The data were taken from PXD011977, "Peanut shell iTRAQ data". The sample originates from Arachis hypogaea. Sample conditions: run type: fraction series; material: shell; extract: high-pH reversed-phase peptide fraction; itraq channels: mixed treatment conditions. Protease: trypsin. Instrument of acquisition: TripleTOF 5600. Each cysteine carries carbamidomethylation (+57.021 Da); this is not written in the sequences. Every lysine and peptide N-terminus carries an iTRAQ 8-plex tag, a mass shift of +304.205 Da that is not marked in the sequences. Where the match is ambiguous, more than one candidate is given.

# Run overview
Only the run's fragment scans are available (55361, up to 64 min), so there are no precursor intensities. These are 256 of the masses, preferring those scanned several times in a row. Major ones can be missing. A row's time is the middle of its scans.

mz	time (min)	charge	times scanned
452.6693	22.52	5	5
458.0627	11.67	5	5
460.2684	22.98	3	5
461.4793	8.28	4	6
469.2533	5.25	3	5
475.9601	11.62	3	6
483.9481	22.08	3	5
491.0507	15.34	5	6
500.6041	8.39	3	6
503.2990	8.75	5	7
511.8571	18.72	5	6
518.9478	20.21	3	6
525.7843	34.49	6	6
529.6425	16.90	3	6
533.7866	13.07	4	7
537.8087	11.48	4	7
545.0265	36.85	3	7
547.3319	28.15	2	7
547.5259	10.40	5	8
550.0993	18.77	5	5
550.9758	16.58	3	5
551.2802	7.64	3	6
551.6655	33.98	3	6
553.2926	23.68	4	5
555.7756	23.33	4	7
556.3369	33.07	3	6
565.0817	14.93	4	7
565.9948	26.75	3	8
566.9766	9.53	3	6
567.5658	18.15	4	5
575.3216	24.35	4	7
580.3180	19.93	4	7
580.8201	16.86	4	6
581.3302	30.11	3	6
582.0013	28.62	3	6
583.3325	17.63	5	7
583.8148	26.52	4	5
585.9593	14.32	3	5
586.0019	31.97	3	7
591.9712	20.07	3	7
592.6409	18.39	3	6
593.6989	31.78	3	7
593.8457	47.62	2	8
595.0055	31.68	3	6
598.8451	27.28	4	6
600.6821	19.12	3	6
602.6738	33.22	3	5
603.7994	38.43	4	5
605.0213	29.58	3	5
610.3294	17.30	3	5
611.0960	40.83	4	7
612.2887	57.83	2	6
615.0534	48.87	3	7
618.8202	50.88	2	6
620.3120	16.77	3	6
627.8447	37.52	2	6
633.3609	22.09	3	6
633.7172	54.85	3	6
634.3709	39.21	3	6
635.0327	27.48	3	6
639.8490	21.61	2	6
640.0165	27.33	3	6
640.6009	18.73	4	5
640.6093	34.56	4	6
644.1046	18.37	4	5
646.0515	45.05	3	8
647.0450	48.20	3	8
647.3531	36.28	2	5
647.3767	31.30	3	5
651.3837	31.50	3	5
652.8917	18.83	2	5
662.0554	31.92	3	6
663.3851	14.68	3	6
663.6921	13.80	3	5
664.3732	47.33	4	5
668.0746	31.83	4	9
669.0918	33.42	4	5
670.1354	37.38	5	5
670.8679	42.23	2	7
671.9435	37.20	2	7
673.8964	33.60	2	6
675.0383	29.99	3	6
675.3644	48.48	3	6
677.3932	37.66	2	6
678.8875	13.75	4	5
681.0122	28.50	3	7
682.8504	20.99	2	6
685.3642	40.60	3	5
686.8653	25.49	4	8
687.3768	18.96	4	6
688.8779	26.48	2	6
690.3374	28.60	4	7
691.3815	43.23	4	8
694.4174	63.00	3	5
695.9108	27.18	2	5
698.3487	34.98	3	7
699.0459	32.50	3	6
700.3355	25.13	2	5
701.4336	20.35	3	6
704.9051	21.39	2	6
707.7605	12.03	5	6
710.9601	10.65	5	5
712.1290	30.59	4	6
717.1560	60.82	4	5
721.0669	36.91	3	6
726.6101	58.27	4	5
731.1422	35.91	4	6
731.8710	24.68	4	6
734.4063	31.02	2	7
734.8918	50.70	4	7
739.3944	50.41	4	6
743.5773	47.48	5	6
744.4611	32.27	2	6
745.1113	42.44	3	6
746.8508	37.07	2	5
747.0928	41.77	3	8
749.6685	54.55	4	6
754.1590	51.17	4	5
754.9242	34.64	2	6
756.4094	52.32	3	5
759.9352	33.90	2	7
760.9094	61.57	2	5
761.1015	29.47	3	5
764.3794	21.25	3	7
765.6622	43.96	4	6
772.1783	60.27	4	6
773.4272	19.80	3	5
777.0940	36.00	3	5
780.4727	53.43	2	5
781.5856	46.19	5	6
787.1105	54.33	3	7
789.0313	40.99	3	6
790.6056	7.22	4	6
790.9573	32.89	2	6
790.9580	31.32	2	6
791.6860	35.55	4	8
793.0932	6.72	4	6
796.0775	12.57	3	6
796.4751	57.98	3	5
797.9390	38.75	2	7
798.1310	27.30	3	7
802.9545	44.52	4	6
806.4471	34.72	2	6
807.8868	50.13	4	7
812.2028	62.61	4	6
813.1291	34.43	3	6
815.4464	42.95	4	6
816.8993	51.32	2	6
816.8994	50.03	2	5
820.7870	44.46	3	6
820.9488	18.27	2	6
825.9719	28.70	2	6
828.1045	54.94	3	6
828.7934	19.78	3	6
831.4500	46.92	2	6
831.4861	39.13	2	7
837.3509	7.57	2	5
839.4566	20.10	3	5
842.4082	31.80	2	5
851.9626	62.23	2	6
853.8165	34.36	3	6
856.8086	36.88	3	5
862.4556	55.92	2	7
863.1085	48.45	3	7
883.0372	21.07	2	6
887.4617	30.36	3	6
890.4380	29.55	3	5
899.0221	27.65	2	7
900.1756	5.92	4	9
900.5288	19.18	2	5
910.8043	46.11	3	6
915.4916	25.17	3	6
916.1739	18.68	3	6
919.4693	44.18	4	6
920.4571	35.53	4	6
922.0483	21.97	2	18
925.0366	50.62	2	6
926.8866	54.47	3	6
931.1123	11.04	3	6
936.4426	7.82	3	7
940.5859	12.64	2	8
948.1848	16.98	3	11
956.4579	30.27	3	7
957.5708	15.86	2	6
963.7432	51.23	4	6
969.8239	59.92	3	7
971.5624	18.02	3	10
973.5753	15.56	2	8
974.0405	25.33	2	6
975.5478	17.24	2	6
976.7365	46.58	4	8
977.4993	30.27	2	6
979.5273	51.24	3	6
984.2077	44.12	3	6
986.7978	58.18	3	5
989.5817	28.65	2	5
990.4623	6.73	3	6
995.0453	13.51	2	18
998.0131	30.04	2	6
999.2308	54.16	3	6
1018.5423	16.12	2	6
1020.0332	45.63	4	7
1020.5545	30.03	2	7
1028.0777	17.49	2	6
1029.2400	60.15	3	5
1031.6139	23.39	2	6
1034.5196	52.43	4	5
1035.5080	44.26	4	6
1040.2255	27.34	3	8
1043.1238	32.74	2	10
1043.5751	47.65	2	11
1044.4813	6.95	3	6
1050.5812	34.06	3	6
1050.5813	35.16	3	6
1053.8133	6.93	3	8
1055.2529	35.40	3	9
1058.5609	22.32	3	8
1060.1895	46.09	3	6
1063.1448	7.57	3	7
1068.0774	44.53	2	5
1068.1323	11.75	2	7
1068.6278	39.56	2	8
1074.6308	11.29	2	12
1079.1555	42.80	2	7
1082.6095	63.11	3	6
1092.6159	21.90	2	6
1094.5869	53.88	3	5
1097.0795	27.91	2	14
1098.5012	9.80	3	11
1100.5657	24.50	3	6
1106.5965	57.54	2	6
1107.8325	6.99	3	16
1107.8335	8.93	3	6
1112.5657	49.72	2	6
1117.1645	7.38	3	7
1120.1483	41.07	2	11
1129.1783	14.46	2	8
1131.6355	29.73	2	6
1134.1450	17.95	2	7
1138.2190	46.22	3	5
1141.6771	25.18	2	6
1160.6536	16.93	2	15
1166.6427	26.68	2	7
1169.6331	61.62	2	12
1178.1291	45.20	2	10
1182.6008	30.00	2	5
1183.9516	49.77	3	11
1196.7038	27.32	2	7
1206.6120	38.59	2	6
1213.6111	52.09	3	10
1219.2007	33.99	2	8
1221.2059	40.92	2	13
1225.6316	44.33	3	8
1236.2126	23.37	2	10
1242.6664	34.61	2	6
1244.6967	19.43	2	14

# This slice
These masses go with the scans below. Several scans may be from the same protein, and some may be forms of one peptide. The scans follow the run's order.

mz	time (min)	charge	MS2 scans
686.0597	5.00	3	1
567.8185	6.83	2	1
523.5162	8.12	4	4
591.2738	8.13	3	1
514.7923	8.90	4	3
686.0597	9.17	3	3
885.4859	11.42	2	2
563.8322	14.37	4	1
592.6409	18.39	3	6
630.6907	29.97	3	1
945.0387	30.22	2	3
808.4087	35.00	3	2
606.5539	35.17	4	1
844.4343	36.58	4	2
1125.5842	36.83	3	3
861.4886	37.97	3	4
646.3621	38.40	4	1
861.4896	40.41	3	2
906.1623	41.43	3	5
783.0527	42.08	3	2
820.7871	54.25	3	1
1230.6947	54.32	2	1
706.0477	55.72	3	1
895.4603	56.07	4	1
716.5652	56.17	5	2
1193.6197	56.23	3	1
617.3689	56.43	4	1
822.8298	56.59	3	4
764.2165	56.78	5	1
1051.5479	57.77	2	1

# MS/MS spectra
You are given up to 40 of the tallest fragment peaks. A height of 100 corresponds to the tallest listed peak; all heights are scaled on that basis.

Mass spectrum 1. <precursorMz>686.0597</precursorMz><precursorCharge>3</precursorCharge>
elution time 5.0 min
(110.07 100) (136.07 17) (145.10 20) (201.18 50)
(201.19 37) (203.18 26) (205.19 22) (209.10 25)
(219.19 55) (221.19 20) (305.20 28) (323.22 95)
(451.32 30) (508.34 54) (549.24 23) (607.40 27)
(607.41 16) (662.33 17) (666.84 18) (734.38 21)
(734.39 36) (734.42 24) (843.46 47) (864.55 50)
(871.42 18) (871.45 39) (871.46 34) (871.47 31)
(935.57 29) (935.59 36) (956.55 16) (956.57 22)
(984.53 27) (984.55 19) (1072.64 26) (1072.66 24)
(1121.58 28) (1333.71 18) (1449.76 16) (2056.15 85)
Assignment: LSGGDHIHAGTVVGK, 99%
Fragment matches:
* 110.07 = immonium H
* 451.32 = y1
* 508.34 = y2
* 607.41 = y3
* 666.84 = b11-H2O^2
* 734.39 = b5
* 843.46 = a6
* 864.55 = y6
* 871.46 = b6
* 935.59 = y7
* 984.55 = b7
* 1072.64 = y8
* 1121.58 = b8
* 1449.76 = b12

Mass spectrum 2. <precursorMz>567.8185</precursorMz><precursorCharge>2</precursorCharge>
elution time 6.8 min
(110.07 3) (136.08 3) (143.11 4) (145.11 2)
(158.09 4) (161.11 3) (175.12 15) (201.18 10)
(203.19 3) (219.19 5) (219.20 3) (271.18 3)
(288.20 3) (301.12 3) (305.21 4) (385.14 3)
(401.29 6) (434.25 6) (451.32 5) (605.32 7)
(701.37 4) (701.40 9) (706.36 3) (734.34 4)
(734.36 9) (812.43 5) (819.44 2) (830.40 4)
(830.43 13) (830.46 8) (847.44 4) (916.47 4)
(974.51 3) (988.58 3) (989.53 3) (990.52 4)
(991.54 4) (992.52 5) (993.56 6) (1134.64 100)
Assignment: EGNEIIR, 98%
Fragment matches:
* 158.09 = y1-NH3
* 175.12 = y1
* 271.18 = y2-NH3
* 288.20 = y2
* 301.12 = internal GNE
* 305.21 = cleaved tag
* 401.29 = y3
* 434.25 = b1
* 605.32 = b3
* 701.40 = y6
* 706.36 = a4
* 734.36 = b4
* 830.43 = b5-NH3
* 847.44 = b5
* 1134.64 = p

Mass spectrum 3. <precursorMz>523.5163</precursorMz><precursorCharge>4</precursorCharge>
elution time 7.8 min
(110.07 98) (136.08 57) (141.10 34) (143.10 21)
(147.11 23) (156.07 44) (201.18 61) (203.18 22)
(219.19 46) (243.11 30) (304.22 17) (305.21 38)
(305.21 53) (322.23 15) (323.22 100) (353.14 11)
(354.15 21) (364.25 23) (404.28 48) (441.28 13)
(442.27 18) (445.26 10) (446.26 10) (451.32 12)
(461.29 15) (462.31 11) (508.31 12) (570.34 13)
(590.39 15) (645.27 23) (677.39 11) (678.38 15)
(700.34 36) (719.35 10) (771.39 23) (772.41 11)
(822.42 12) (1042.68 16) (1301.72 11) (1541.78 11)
Assignment: no confident match

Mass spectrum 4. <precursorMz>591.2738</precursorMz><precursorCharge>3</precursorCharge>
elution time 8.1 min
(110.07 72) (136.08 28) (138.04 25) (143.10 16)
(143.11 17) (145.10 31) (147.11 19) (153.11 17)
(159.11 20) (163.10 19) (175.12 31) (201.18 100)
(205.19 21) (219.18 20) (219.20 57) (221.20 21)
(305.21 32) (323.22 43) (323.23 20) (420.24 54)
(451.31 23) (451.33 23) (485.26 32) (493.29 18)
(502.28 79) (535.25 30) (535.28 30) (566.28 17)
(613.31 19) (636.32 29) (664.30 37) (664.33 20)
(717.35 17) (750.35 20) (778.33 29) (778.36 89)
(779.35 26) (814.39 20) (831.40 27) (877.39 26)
Assignment: DDENVNSQPFM[+15.9949]R, 98%
Fragment matches:
* 175.12 = y1
* 305.21 = cleaved tag
* 420.24 = b1
* 502.28 = y4-CH4SO
* 535.28 = b2
* 566.28 = y4
* 636.32 = a3
* 664.30 = b3
* 778.36 = b4
* 877.39 = y7-H2O

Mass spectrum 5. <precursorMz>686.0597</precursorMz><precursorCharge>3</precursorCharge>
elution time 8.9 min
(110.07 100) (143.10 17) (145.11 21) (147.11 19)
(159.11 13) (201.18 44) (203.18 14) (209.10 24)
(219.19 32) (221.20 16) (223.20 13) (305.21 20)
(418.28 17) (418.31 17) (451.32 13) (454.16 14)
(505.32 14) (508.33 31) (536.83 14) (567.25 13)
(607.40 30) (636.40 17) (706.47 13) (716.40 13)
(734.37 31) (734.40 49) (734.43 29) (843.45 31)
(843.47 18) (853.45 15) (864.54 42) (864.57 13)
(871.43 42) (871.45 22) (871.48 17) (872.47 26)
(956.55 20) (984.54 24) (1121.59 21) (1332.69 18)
The same precursor as scan 1, but 4 min later. Recurring here: that scan's b5, b6, b7, b8, y1, y2, y3 and y6.
Assignment: LSGGDHIHAGTVVGK, 99%
Fragment matches:
* 110.07 = immonium H
* 209.10 = internal HA
* 451.32 = y1
* 505.32 = b2
* 508.33 = y2
* 536.83 = y8^2
* 607.40 = y3
* 706.47 = y4
* 734.40 = b5
* 853.45 = b6-H2O
* 864.54 = y6
* 871.45 = b6
* 984.54 = b7
* 1121.59 = b8
* 1332.69 = b11-H2O

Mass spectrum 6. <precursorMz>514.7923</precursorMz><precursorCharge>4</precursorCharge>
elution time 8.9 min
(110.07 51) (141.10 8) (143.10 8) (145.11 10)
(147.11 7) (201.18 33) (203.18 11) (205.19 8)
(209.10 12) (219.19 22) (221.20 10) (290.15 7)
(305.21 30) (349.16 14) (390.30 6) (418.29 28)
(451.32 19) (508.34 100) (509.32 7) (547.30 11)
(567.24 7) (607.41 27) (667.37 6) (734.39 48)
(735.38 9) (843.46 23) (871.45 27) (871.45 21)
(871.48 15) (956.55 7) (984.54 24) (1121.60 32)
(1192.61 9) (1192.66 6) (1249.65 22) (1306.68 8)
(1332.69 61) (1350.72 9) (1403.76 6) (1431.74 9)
Same neutral mass as scan 1, in a different charge state, but 4 min later. The peaks in common include that scan's b5, b6, b7, b8, y1, y2 and y3.
Assignment: LSGGDHIHAGTVVGK, 99%
Fragment matches:
* 110.07 = immonium H
* 209.10 = internal HA
* 305.21 = cleaved tag
* 390.30 = a1
* 418.29 = b1
* 451.32 = y1
* 508.34 = y2
* 607.41 = y3
* 734.39 = b5
* 843.46 = a6
* 871.45 = b6
* 956.55 = a7
* 984.54 = b7
* 1121.60 = b8
* 1249.65 = b10
* 1332.69 = b11-H2O
* 1350.72 = b11
* 1431.74 = b12-H2O

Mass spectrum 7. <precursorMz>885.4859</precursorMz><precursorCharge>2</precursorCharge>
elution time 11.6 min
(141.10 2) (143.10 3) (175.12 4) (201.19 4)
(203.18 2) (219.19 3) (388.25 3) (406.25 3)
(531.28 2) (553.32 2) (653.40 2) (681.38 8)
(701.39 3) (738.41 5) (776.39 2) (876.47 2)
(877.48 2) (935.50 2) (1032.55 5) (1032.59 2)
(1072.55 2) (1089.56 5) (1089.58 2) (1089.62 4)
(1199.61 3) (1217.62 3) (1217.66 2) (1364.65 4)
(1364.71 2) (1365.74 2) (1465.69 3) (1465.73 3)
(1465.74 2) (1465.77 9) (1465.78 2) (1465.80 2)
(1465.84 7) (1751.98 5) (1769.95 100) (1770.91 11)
Assignment: TFQGPPHGIQVER, 99%
Fragment matches:
* 175.12 = y1
* 531.28 = y4
* 653.40 = a3
* 681.38 = b3
* 701.39 = y6
* 738.41 = b4
* 876.47 = p-H2O^2
* 935.50 = y8
* 1032.55 = y9
* 1072.55 = y10-NH3
* 1089.58 = y10
* 1199.61 = y11-H2O
* 1217.62 = y11
* 1364.71 = y12
* 1769.95 = p

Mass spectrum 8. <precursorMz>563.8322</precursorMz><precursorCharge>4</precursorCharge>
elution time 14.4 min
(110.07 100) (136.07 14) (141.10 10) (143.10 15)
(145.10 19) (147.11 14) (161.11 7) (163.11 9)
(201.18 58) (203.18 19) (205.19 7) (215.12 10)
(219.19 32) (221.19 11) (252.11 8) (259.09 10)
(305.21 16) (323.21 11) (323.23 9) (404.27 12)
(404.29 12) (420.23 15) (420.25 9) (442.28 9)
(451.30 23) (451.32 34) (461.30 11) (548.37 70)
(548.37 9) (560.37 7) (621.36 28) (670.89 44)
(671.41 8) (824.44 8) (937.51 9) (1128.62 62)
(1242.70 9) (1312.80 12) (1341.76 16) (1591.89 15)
Assignment: VGVEARPDLVHNIPK, 99%
Fragment matches:
* 110.07 = immonium H
* 305.21 = cleaved tag
* 404.29 = b1
* 451.32 = y1
* 461.30 = b2
* 548.37 = y2
* 560.37 = b3
* 621.36 = b9^2
* 670.89 = b10^2
* 671.41 = b4-H2O
* 1128.62 = b8
* 1591.89 = b12

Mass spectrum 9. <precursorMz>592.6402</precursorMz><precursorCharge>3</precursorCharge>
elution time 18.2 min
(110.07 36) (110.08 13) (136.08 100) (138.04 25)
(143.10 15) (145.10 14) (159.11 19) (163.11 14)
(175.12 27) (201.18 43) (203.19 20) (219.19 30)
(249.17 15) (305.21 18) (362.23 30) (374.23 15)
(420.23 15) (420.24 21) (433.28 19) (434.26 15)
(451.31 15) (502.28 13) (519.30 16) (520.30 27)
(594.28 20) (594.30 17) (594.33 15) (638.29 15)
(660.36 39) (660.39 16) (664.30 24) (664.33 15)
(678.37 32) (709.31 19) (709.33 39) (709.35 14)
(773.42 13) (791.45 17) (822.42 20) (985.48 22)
Assignment: GASASIYIDNAAYR, 95%
Fragment matches:
* 136.08 = immonium Y
* 175.12 = y1
* 362.23 = b1
* 433.28 = b2
* 520.30 = b3
* 594.30 = y5
* 660.36 = b5-H2O
* 678.37 = b5
* 709.33 = y6
* 791.45 = b6
* 822.42 = y7
* 985.48 = y8

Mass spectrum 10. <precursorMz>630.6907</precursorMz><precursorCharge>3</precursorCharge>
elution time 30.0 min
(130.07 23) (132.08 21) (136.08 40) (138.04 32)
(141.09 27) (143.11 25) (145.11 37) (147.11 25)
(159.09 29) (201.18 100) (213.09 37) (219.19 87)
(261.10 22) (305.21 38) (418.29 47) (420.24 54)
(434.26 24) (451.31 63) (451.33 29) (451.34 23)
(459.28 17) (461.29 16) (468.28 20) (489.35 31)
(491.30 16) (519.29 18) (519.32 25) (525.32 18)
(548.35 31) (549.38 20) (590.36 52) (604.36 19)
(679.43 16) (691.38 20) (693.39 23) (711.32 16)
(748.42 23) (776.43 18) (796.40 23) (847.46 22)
Assignment: GYEAAFGPIDLK with an M+1 precursor, 25%
Fragment matches:
* 136.08 = immonium Y
* 451.31 = y1
* 679.43 = y3
* 796.40 = b5

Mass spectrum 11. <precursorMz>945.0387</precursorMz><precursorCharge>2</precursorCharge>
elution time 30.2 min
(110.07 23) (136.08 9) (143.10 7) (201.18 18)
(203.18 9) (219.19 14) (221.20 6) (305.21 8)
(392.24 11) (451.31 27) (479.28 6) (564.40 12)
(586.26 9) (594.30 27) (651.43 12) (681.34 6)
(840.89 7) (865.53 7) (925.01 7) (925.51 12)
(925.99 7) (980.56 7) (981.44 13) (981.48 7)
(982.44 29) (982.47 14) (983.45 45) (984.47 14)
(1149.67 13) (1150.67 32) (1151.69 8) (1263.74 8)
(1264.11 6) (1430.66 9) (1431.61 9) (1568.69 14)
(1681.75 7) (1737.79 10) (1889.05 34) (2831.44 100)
Assignment: GYEAAFGPIDLK, 40%; alternatively SSEYVNDIIIK, 15%
More than one peptide fits the precursor and some of the fragments.
Fragment matches (best match):
* 136.08 = immonium Y
* 305.21 = cleaved tag
* 451.31 = y1
* 564.40 = y2

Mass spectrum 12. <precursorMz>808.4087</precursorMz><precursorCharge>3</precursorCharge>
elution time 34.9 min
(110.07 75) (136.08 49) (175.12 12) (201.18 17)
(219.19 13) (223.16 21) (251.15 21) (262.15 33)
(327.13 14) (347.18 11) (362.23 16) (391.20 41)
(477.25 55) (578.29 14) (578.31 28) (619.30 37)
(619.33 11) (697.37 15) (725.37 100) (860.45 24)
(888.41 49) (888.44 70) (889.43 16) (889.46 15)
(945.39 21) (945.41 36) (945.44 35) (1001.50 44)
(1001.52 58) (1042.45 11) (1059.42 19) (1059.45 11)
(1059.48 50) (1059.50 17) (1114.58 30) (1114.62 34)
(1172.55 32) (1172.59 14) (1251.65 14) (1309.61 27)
Assignment: GDTFYIIHINPNDLDESR, 99%
Fragment matches:
* 110.07 = immonium H
* 136.08 = immonium Y
* 175.12 = y1
* 223.16 = internal IH-CO
* 251.15 = internal IH
* 262.15 = y2
* 327.13 = internal PND
* 362.23 = b1
* 391.20 = y3
* 477.25 = b2
* 578.31 = b3
* 619.30 = y5
* 725.37 = b4
* 860.45 = a5
* 888.44 = b5
* 945.44 = y8
* 1001.52 = b6
* 1042.45 = y9-NH3
* 1059.48 = y9
* 1114.62 = b7
* 1172.55 = y10
* 1251.65 = b8
* 1309.61 = y11

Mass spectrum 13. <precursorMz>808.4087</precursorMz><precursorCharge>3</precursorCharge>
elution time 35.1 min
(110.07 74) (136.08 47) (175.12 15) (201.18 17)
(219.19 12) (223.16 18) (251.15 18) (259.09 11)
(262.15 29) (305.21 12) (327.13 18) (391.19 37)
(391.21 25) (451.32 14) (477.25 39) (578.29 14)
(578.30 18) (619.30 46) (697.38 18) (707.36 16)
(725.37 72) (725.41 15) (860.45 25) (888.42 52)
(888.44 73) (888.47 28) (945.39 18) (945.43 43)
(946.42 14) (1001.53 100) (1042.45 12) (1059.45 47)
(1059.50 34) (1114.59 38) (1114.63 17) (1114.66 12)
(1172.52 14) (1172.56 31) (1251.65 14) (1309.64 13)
Same precursor as scan 12 and at about the same time. Shared peaks include scan 12's b7, b8, y1, y2, y3, y5, y8 and y10.
Assignment: GDTFYIIHINPNDLDESR, 99%
Fragment matches:
* 110.07 = immonium H
* 136.08 = immonium Y
* 175.12 = y1
* 223.16 = internal IH-CO
* 251.15 = internal IH
* 262.15 = y2
* 305.21 = cleaved tag
* 391.19 = y3
* 477.25 = b2
* 578.30 = b3
* 619.30 = y5
* 697.38 = a4
* 707.36 = b4-H2O
* 725.37 = b4
* 860.45 = a5
* 888.44 = b5
* 945.43 = y8
* 1001.53 = b6
* 1042.45 = y9-NH3
* 1059.45 = y9
* 1114.63 = b7
* 1172.56 = y10
* 1251.65 = b8

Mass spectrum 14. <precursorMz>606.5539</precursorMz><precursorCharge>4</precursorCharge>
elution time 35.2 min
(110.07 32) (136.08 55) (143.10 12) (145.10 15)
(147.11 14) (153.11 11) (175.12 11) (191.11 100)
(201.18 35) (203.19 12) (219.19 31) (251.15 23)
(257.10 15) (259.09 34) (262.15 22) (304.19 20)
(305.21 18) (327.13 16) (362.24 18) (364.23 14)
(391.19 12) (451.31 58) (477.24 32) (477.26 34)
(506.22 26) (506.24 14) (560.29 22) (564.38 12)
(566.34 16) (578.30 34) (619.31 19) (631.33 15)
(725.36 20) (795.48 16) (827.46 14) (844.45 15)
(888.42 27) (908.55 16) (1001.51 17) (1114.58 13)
The same neutral mass as scan 12, in a different charge state and at about the same time. Shared peaks include that scan's b2, b3, b5, b6, y1, y2, y3 and y5.
Assignment: GDTFYIIHINPNDLDESR, 99%
Fragment matches:
* 110.07 = immonium H
* 136.08 = immonium Y
* 175.12 = y1
* 262.15 = y2
* 305.21 = cleaved tag
* 362.24 = b1
* 364.23 = internal IIH
* 391.19 = y3
* 477.26 = b2
* 506.22 = y4
* 560.29 = b3-H2O
* 578.30 = b3
* 619.31 = y5
* 888.42 = b5
* 1001.51 = b6
* 1114.58 = b7

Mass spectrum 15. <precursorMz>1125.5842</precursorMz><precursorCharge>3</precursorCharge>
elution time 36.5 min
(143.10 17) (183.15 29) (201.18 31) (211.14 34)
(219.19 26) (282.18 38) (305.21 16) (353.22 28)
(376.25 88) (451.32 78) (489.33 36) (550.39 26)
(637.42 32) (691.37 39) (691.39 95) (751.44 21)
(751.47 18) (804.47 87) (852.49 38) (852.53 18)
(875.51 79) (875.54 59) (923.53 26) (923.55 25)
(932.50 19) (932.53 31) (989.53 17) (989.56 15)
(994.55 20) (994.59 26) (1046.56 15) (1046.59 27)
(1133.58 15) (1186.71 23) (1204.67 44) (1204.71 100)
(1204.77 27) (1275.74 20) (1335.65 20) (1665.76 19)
Assignment: ALSDLAGGGSSDSNEADTFAPLAATNSVK, 99%
Fragment matches:
* 183.15 = internal PL-CO
* 211.14 = internal PL
* 282.18 = internal APL
* 305.21 = cleaved tag
* 376.25 = b1
* 451.32 = y1
* 489.33 = b2
* 550.39 = y2
* 637.42 = y3
* 691.39 = b4
* 751.47 = y4
* 804.47 = b5
* 852.49 = y5
* 875.51 = b6
* 923.55 = y6
* 932.53 = b7
* 989.56 = b8
* 994.59 = y7
* 1046.59 = b9
* 1133.58 = b10
* 1186.71 = y9-H2O
* 1204.71 = y9
* 1275.74 = y10
* 1335.65 = b12
* 1665.76 = b15

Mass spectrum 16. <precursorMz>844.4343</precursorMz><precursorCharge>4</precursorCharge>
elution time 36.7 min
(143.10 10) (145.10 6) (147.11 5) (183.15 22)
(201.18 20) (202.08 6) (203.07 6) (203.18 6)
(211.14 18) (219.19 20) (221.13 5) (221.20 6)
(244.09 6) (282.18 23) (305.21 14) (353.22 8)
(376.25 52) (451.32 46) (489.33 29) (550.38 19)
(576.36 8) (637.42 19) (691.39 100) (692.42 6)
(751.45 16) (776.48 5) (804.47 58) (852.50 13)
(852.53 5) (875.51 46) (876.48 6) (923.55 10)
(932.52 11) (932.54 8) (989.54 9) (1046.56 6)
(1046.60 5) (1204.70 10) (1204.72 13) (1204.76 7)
The same neutral mass as scan 15, at another charge and at about the same time. Shared peaks include that scan's b9, y1, y2, y3, y4, y5, y6 and y9.
Assignment: ALSDLAGGGSSDSNEADTFAPLAATNSVK, 99%
Fragment matches:
* 183.15 = internal PL-CO
* 203.07 = internal SD
* 211.14 = internal PL
* 244.09 = internal NE
* 282.18 = internal APL
* 305.21 = cleaved tag
* 353.22 = internal APLA
* 376.25 = b1
* 451.32 = y1
* 489.33 = b2
* 550.38 = y2
* 576.36 = b3
* 637.42 = y3
* 691.39 = b4
* 751.45 = y4
* 776.48 = a5
* 804.47 = b5
* 852.50 = y5
* 875.51 = b6
* 923.55 = y6
* 932.54 = b7
* 989.54 = b8
* 1046.56 = b9
* 1204.72 = y9

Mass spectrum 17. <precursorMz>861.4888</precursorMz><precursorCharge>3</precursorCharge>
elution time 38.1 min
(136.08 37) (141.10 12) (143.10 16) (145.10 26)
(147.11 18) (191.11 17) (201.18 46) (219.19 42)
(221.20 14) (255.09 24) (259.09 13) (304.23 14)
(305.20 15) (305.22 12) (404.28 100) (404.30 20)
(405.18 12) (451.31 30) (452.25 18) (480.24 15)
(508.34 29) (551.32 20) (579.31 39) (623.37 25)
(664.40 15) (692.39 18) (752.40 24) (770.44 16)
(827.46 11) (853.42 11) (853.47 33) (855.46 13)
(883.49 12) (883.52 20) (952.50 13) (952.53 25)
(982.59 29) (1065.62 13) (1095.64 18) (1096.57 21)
Assignment: VPPN[+0.9840]GLVLYTGTIVTEDGK, 95%
Fragment matches:
* 136.08 = immonium Y
* 404.28 = b1
* 451.31 = y1
* 480.24 = internal PPN[+0.9840]GL
* 508.34 = y2
* 579.31 = internal PPN[+0.9840]GLV
* 623.37 = y3
* 752.40 = y4
* 770.44 = b5
* 853.47 = y5
* 883.52 = b6
* 952.53 = y6
* 982.59 = b7
* 1065.62 = y7

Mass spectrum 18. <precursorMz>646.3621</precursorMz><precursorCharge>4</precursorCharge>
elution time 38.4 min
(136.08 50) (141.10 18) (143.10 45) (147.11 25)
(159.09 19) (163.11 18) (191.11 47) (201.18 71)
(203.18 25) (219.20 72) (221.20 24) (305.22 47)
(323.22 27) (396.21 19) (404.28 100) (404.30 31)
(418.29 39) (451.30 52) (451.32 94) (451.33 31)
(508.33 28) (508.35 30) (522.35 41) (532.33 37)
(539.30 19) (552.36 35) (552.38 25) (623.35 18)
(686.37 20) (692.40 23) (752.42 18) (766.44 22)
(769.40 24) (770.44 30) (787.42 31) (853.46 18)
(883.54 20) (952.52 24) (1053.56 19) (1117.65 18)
The same neutral mass as scan 17, in a different charge state and at about the same time. Recurring here: that scan's b1, b5, b6, y1, y2, y4, y5 and y6.
Assignment: VPPN[+0.9840]GLVLYTGTIVTEDGK, 85%
Fragment matches:
* 136.08 = immonium Y
* 305.22 = cleaved tag
* 404.28 = b1
* 451.32 = y1
* 508.35 = y2
* 752.42 = y4
* 770.44 = b5
* 853.46 = y5
* 883.54 = b6
* 952.52 = y6

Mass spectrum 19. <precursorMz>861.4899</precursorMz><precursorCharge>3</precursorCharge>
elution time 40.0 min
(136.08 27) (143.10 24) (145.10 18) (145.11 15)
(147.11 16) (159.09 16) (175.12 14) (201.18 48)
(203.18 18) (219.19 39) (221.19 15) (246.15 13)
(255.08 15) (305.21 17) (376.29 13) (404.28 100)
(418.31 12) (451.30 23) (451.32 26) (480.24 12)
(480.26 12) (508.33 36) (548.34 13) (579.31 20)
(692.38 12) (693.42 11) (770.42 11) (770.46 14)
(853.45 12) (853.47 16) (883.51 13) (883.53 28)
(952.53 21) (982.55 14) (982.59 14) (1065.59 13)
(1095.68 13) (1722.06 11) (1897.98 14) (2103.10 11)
The same precursor as scan 17, but 2 min later. The peaks in common include scan 17's b1, b6, b7, y1, y2, y5 and y6.
Assignment: VPPN[+0.9840]GLVLYTGTIVTEDGK, 85%
Fragment matches:
* 136.08 = immonium Y
* 376.29 = a1
* 404.28 = b1
* 451.32 = y1
* 508.33 = y2
* 579.31 = internal PPN[+0.9840]GLV
* 853.45 = y5
* 883.51 = b6
* 952.53 = y6
* 982.59 = b7
* 1095.68 = b8

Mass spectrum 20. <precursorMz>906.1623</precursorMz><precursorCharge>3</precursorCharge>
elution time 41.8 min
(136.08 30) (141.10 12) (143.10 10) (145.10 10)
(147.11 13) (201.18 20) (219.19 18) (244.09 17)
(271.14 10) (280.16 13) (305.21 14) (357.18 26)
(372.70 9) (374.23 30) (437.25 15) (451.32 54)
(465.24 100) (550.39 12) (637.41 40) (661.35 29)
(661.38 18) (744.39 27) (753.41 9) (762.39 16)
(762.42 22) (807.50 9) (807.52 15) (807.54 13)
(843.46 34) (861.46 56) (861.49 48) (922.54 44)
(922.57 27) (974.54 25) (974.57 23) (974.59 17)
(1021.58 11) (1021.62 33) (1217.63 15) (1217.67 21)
Assignment: CPVTVLQDYSEVVN[+0.9840]GISVK, 99%
Fragment matches:
* 136.08 = immonium Y
* 244.09 = internal QD
* 357.18 = internal LQD
* 437.25 = a1
* 451.32 = y1
* 465.24 = b1
* 550.39 = y2
* 637.41 = y3
* 661.35 = b3
* 744.39 = b4-H2O
* 762.42 = b4
* 807.52 = y5
* 843.46 = b5-H2O
* 861.49 = b5
* 922.54 = y6
* 974.57 = b6
* 1021.62 = y7
* 1217.63 = b8

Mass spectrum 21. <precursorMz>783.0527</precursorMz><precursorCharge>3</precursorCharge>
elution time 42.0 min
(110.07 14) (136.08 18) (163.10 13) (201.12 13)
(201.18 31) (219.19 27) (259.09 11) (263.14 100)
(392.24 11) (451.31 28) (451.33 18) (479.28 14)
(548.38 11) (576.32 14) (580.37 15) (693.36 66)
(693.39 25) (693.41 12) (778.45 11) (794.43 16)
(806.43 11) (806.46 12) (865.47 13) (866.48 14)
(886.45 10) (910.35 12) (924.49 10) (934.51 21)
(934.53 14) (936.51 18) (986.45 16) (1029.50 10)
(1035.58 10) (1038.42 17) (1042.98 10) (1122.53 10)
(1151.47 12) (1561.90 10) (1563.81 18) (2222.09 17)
Assignment: SSVDIQPEWNMHDQIPF, 85%
Fragment matches:
* 110.07 = immonium H
* 263.14 = y2
* 392.24 = b1
* 479.28 = b2
* 693.36 = b4
* 806.46 = b5
* 934.51 = b6
* 986.45 = b14^2
* 1042.98 = b15^2

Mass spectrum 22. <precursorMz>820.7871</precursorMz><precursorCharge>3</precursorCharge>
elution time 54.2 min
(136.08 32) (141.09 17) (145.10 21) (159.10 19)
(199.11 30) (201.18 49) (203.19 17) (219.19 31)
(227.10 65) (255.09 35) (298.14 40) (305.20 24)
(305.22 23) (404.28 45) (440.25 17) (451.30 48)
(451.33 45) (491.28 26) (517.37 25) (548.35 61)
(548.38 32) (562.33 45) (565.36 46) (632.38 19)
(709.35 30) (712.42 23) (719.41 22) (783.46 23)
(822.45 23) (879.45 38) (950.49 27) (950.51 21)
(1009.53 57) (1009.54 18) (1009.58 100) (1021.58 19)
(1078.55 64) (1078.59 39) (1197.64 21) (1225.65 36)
Assignment: WAM[+15.9949]LGAAGFIIPEAFNK, 99%
Fragment matches:
* 298.14 = internal PEA
* 451.33 = y1
* 562.33 = b2
* 565.36 = y2
* 709.35 = b3
* 712.42 = y3
* 783.46 = y4
* 822.45 = b4
* 950.51 = b6
* 1009.58 = y6
* 1078.55 = b8
* 1197.64 = a9
* 1225.65 = b9

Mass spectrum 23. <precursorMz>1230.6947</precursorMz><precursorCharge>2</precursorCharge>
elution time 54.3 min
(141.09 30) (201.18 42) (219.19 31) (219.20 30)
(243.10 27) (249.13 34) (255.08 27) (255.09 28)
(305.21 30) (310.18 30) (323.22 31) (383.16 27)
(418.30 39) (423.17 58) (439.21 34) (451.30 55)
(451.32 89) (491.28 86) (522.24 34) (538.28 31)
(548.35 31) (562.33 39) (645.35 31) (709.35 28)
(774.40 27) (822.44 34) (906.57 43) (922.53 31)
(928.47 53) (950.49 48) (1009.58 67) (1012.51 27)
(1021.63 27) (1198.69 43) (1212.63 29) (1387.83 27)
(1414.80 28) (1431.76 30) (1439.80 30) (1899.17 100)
Same neutral mass as scan 22, in a different charge state and at about the same time. Shared peaks include that scan's b2, b3, b4, y1 and y6.
Assignment: WAM[+15.9949]LGAAGFIIPEAFNK, 90%
Fragment matches:
* 305.21 = cleaved tag
* 451.32 = y1
* 562.33 = b2
* 709.35 = b3
* 822.44 = b4
* 1009.58 = y6
* 1439.80 = y10

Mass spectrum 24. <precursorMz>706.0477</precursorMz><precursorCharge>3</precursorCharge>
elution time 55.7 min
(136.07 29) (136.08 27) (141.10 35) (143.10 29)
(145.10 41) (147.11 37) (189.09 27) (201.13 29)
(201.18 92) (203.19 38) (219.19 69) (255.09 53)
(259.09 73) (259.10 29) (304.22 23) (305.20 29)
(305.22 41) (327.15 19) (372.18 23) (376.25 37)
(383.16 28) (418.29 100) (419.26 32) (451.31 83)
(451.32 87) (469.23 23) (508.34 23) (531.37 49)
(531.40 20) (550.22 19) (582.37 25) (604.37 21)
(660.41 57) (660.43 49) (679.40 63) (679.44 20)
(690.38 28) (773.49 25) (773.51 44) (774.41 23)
Assignment: LLELFEDGTDPMK, 80%
Fragment matches:
* 418.29 = b1
* 451.32 = y1
* 660.43 = b3
* 679.40 = y3
* 773.51 = b4

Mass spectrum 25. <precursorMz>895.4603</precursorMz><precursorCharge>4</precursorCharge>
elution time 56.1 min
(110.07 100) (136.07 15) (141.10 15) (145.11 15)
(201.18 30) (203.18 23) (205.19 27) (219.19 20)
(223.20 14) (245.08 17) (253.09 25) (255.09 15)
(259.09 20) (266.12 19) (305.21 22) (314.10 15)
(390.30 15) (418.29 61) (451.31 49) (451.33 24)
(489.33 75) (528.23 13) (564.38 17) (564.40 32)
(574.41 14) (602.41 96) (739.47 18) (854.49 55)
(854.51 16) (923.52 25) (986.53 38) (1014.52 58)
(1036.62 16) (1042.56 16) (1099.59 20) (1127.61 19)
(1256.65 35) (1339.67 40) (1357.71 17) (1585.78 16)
Assignment: IALHDCLETIDESLDELHQAYEDIK, 99%
Fragment matches:
* 110.07 = immonium H
* 136.07 = immonium Y
* 245.08 = internal DE
* 253.09 = internal HD
* 266.12 = internal HQ
* 305.21 = cleaved tag
* 390.30 = a1
* 418.29 = b1
* 451.33 = y1
* 489.33 = b2
* 564.40 = y2
* 602.41 = b3
* 739.47 = b4
* 854.51 = b5
* 986.53 = a6
* 1014.52 = b6
* 1042.56 = y6
* 1127.61 = b7
* 1256.65 = b8
* 1339.67 = b9-H2O
* 1357.71 = b9
* 1585.78 = b11

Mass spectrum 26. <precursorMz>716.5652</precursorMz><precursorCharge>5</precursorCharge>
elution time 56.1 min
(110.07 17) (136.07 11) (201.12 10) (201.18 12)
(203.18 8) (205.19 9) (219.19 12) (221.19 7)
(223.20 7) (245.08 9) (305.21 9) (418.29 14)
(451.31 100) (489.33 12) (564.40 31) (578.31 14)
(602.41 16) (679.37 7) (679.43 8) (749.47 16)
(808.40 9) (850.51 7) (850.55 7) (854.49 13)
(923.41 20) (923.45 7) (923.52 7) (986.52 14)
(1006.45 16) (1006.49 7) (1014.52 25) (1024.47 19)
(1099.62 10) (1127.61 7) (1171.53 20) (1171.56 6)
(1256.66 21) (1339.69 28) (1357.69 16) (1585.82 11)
The same neutral mass as scan 25, in a different charge state and at about the same time. The peaks in common include scan 25's b2, b3, b6, b7, b8, b9, y1 and y2.
Assignment: IALHDCLETIDESLDELHQAYEDIK, 99%
Fragment matches:
* 110.07 = immonium H
* 136.07 = immonium Y
* 201.12 = internal SL
* 245.08 = internal DE
* 418.29 = b1
* 451.31 = y1
* 489.33 = b2
* 564.40 = y2
* 602.41 = b3
* 679.37 = b9^2
* 679.43 = y3
* 854.49 = b5
* 1006.49 = b15-H2O^2
* 1014.52 = b6
* 1099.62 = a7
* 1127.61 = b7
* 1256.66 = b8
* 1339.69 = b9-H2O
* 1357.69 = b9
* 1585.82 = b11

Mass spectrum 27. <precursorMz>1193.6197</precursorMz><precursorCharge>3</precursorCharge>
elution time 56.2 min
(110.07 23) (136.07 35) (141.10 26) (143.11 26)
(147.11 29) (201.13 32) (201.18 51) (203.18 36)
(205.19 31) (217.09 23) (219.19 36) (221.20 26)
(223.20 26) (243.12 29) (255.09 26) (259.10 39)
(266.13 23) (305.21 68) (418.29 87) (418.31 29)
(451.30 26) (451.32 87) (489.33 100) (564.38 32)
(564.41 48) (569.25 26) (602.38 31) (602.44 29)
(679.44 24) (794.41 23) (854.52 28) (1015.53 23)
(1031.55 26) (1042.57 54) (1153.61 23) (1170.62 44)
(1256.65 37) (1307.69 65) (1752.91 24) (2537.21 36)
Same neutral mass as scan 25, in a different charge state and at about the same time. Shared peaks include that scan's b2, b8, y1, y2 and y6.
Assignment: IALHDCLETIDESLDELHQAYEDIK, 90%
Fragment matches:
* 110.07 = immonium H
* 305.21 = cleaved tag
* 451.32 = y1
* 489.33 = b2
* 564.41 = y2
* 1042.57 = y6
* 1153.61 = y7-NH3
* 1170.62 = y7
* 1256.65 = b8
* 1307.69 = y8
* 2537.21 = b19

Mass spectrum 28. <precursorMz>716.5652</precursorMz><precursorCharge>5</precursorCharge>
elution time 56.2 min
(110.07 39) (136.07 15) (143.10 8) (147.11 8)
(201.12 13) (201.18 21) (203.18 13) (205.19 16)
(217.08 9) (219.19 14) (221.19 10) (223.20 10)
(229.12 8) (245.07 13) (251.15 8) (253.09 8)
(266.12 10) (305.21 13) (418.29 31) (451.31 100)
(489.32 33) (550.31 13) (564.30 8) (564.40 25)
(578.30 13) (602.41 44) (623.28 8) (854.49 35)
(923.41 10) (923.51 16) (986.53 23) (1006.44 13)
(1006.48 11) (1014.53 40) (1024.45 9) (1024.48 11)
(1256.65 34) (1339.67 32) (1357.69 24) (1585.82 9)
The same precursor as scan 26 and at about the same time. The peaks in common include scan 26's b3, b5, b6, b8, b9, b11, y1 and y2.
Assignment: IALHDCLETIDESLDELHQAYEDIK, 90%
Fragment matches:
* 110.07 = immonium H
* 136.07 = immonium Y
* 201.12 = internal SL
* 217.08 = internal ES
* 229.12 = internal ID
* 245.07 = internal DE
* 251.15 = internal LH
* 253.09 = internal HD
* 266.12 = internal HQ
* 418.29 = b1
* 451.31 = y1
* 489.32 = b2
* 564.30 = b7^2
* 564.40 = y2
* 602.41 = b3
* 854.49 = b5
* 986.53 = a6
* 1006.48 = b15-H2O^2
* 1014.53 = b6
* 1256.65 = b8
* 1339.67 = b9-H2O
* 1357.69 = b9
* 1585.82 = b11

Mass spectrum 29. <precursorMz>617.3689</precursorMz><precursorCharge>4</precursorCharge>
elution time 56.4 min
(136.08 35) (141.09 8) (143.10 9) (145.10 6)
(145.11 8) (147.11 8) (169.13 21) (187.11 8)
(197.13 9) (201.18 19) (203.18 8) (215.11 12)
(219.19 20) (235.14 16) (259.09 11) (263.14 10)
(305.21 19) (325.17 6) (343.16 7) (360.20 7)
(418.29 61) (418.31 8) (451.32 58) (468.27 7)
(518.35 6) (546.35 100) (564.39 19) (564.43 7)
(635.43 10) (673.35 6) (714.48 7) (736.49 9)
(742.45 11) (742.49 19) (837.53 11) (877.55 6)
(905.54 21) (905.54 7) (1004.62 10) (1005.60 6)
Assignment: IQPVYVVDVAGALTTALK, 90%
Fragment matches:
* 136.08 = immonium Y
* 169.13 = internal PV-CO
* 197.13 = internal PV
* 235.14 = internal VY-CO
* 263.14 = internal VY
* 343.16 = internal DVAG
* 418.29 = b1
* 451.32 = y1
* 518.35 = a2
* 546.35 = b2
* 714.48 = a4
* 736.49 = y4
* 742.49 = b4
* 837.53 = y5
* 877.55 = a5
* 905.54 = b5
* 1004.62 = b6

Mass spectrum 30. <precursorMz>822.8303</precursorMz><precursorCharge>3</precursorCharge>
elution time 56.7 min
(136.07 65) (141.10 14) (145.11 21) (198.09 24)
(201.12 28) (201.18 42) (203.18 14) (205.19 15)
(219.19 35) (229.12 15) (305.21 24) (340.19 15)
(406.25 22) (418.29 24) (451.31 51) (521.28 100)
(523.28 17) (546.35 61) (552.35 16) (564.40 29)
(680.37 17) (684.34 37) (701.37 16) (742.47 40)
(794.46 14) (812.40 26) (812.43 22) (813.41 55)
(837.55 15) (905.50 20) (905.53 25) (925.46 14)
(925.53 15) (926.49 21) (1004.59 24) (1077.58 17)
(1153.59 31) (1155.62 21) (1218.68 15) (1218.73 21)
The same neutral mass as scan 29, in a different charge state and at about the same time. Shared peaks include scan 29's b1, b2, b4, b5, b6 and y1.
Assignment: IQPVYVVDVAGALTTALK, 90%
Fragment matches:
* 136.07 = immonium Y
* 418.29 = b1
* 451.31 = y1
* 546.35 = b2
* 564.40 = y2
* 742.47 = b4
* 837.55 = y5
* 905.53 = b5
* 1004.59 = b6
* 1218.68 = b8

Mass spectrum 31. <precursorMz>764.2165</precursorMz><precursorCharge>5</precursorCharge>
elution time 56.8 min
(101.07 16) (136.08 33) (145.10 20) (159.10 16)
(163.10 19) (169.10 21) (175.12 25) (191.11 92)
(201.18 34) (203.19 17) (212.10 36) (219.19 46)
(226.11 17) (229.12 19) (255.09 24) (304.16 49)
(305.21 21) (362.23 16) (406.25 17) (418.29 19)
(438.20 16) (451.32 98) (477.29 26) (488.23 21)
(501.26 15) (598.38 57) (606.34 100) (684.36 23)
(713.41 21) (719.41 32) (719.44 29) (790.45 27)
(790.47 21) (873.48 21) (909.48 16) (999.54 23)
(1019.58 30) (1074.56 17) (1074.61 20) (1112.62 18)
Assignment: TAELATQFFINPATSQPNVSGLILAGSADFK, 90%
Fragment matches:
* 101.07 = immonium Q
* 451.32 = y1
* 477.29 = b2
* 598.38 = y2
* 606.34 = b3
* 713.41 = y3
* 790.47 = b5
* 873.48 = b6-H2O
* 999.54 = y7
* 1019.58 = b7
* 1112.62 = y8

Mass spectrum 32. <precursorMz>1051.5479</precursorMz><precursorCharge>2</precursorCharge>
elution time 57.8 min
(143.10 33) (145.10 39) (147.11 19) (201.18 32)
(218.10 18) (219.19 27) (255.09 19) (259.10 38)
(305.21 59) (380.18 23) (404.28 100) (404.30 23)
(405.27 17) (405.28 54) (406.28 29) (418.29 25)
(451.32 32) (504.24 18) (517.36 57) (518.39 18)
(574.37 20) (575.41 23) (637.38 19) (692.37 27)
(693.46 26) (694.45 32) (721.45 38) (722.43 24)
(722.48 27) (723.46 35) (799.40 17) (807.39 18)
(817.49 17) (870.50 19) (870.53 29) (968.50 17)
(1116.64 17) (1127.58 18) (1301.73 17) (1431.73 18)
Assignment: unidentified

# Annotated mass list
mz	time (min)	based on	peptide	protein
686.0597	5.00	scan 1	LSGGDHIHAGTVVGK	Ribulose bisphosphate carboxylase large chain (A0A445AH34)
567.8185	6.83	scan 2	EGNEIIR	Ribulose bisphosphate carboxylase large chain (A0A445AH34)
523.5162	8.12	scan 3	unassigned	-
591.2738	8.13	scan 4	DDENVNSQPFM[+15.9949]R	Ribulose bisphosphate carboxylase large chain (A0A445AH34)
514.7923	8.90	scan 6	LSGGDHIHAGTVVGK	Ribulose bisphosphate carboxylase large chain (A0A445AH34)
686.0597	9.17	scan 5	LSGGDHIHAGTVVGK	Ribulose bisphosphate carboxylase large chain (A0A445AH34)
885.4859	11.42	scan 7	TFQGPPHGIQVER	Ribulose bisphosphate carboxylase large chain (A0A445AH34)
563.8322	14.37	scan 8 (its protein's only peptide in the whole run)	VGVEARPDLVHNIPK	Maspardin (A0A445AT42) (rests on one peptide)
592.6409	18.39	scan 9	GASASIYIDNAAYR	Nucleoside phosphorylase domain-containing protein (A0A444X720)
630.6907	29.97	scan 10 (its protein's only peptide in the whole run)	GYEAAFGPIDLK with an M+1 precursor (only a guess)	Subtilisin-like protease SBT1.7 (A0A445BUN6), if the peptide is right (rests on one peptide)
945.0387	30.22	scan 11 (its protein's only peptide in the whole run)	GYEAAFGPIDLK (only a guess)	Subtilisin-like protease SBT1.7 (A0A445BUN6), if the peptide is right (rests on one peptide)
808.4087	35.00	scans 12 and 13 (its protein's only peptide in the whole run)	GDTFYIIHINPNDLDESR	UspA domain-containing protein (A0A445AJS0) (rests on one peptide)
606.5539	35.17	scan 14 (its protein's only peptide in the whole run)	GDTFYIIHINPNDLDESR	UspA domain-containing protein (A0A445AJS0) (rests on one peptide)
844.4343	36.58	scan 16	ALSDLAGGGSSDSNEADTFAPLAATNSVK	Nucleoside phosphorylase domain-containing protein (A0A444X720)
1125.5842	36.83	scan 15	ALSDLAGGGSSDSNEADTFAPLAATNSVK	Nucleoside phosphorylase domain-containing protein (A0A444X720)
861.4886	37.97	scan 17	VPPN[+0.9840]GLVLYTGTIVTEDGK	eRF1/Pelota-like N-terminal domain-containing protein (A0A445CT80)
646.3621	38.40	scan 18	VPPN[+0.9840]GLVLYTGTIVTEDGK	eRF1/Pelota-like N-terminal domain-containing protein (A0A445CT80)
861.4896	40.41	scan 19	VPPN[+0.9840]GLVLYTGTIVTEDGK	eRF1/Pelota-like N-terminal domain-containing protein (A0A445CT80)
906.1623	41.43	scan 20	CPVTVLQDYSEVVN[+0.9840]GISVK	Uncharacterized protein (A0A444YYD4)
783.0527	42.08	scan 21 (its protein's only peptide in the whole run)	SSVDIQPEWNMHDQIPF	Eukaryotic translation initiation factor 3 subunit D (A0A444WYH7) (rests on one peptide)
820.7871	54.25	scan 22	WAM[+15.9949]LGAAGFIIPEAFNK	Chlorophyll a-b binding protein, chloroplastic (A0A444YY35)
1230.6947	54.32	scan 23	WAM[+15.9949]LGAAGFIIPEAFNK	Chlorophyll a-b binding protein, chloroplastic (A0A444YY35)
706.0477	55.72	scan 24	LLELFEDGTDPMK (uncertain)	Uncharacterized protein (A0A445EMG3), if the peptide is right
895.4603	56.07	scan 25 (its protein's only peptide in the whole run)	IALHDCLETIDESLDELHQAYEDIK	Pectinesterase (A0A445AD05) (rests on one peptide)
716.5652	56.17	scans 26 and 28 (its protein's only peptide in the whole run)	IALHDCLETIDESLDELHQAYEDIK	Pectinesterase (A0A445AD05) (rests on one peptide)
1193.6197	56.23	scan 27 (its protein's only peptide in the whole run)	IALHDCLETIDESLDELHQAYEDIK	Pectinesterase (A0A445AD05) (rests on one peptide)
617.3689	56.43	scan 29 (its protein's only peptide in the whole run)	IQPVYVVDVAGALTTALK	NAD-dependent epimerase/dehydratase domain-containing protein (A0A445AFH3) (rests on one peptide)
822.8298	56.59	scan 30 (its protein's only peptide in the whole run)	IQPVYVVDVAGALTTALK	NAD-dependent epimerase/dehydratase domain-containing protein (A0A445AFH3) (rests on one peptide)
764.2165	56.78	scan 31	TAELATQFFINPATSQPNVSGLILAGSADFK	eRF1/Pelota-like N-terminal domain-containing protein (A0A445CT80)
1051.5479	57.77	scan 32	unassigned	-

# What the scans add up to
- Scans 1, 2, 4, 5, 6 and 7: 4 peptides of Ribulose bisphosphate carboxylase large chain (Ahy_B02g059664, A0A445AH34). These scans cover residues 154-166, 209-220, 327-341 and 447-453 of its 482 residues.
- Scans 9, 15 and 16: 2 peptides of Nucleoside phosphorylase domain-containing protein (Ahy_B10g104911, A0A444X720). These scans cover residues 262-275 and 310-338 of its 357 residues.
- Scans 17, 18, 19 and 31: 2 peptides of eRF1/Pelota-like N-terminal domain-containing protein (Ahy_A06g029360, A0A445CT80). These scans cover residues 87-105 and 204-234 of its 437 residues.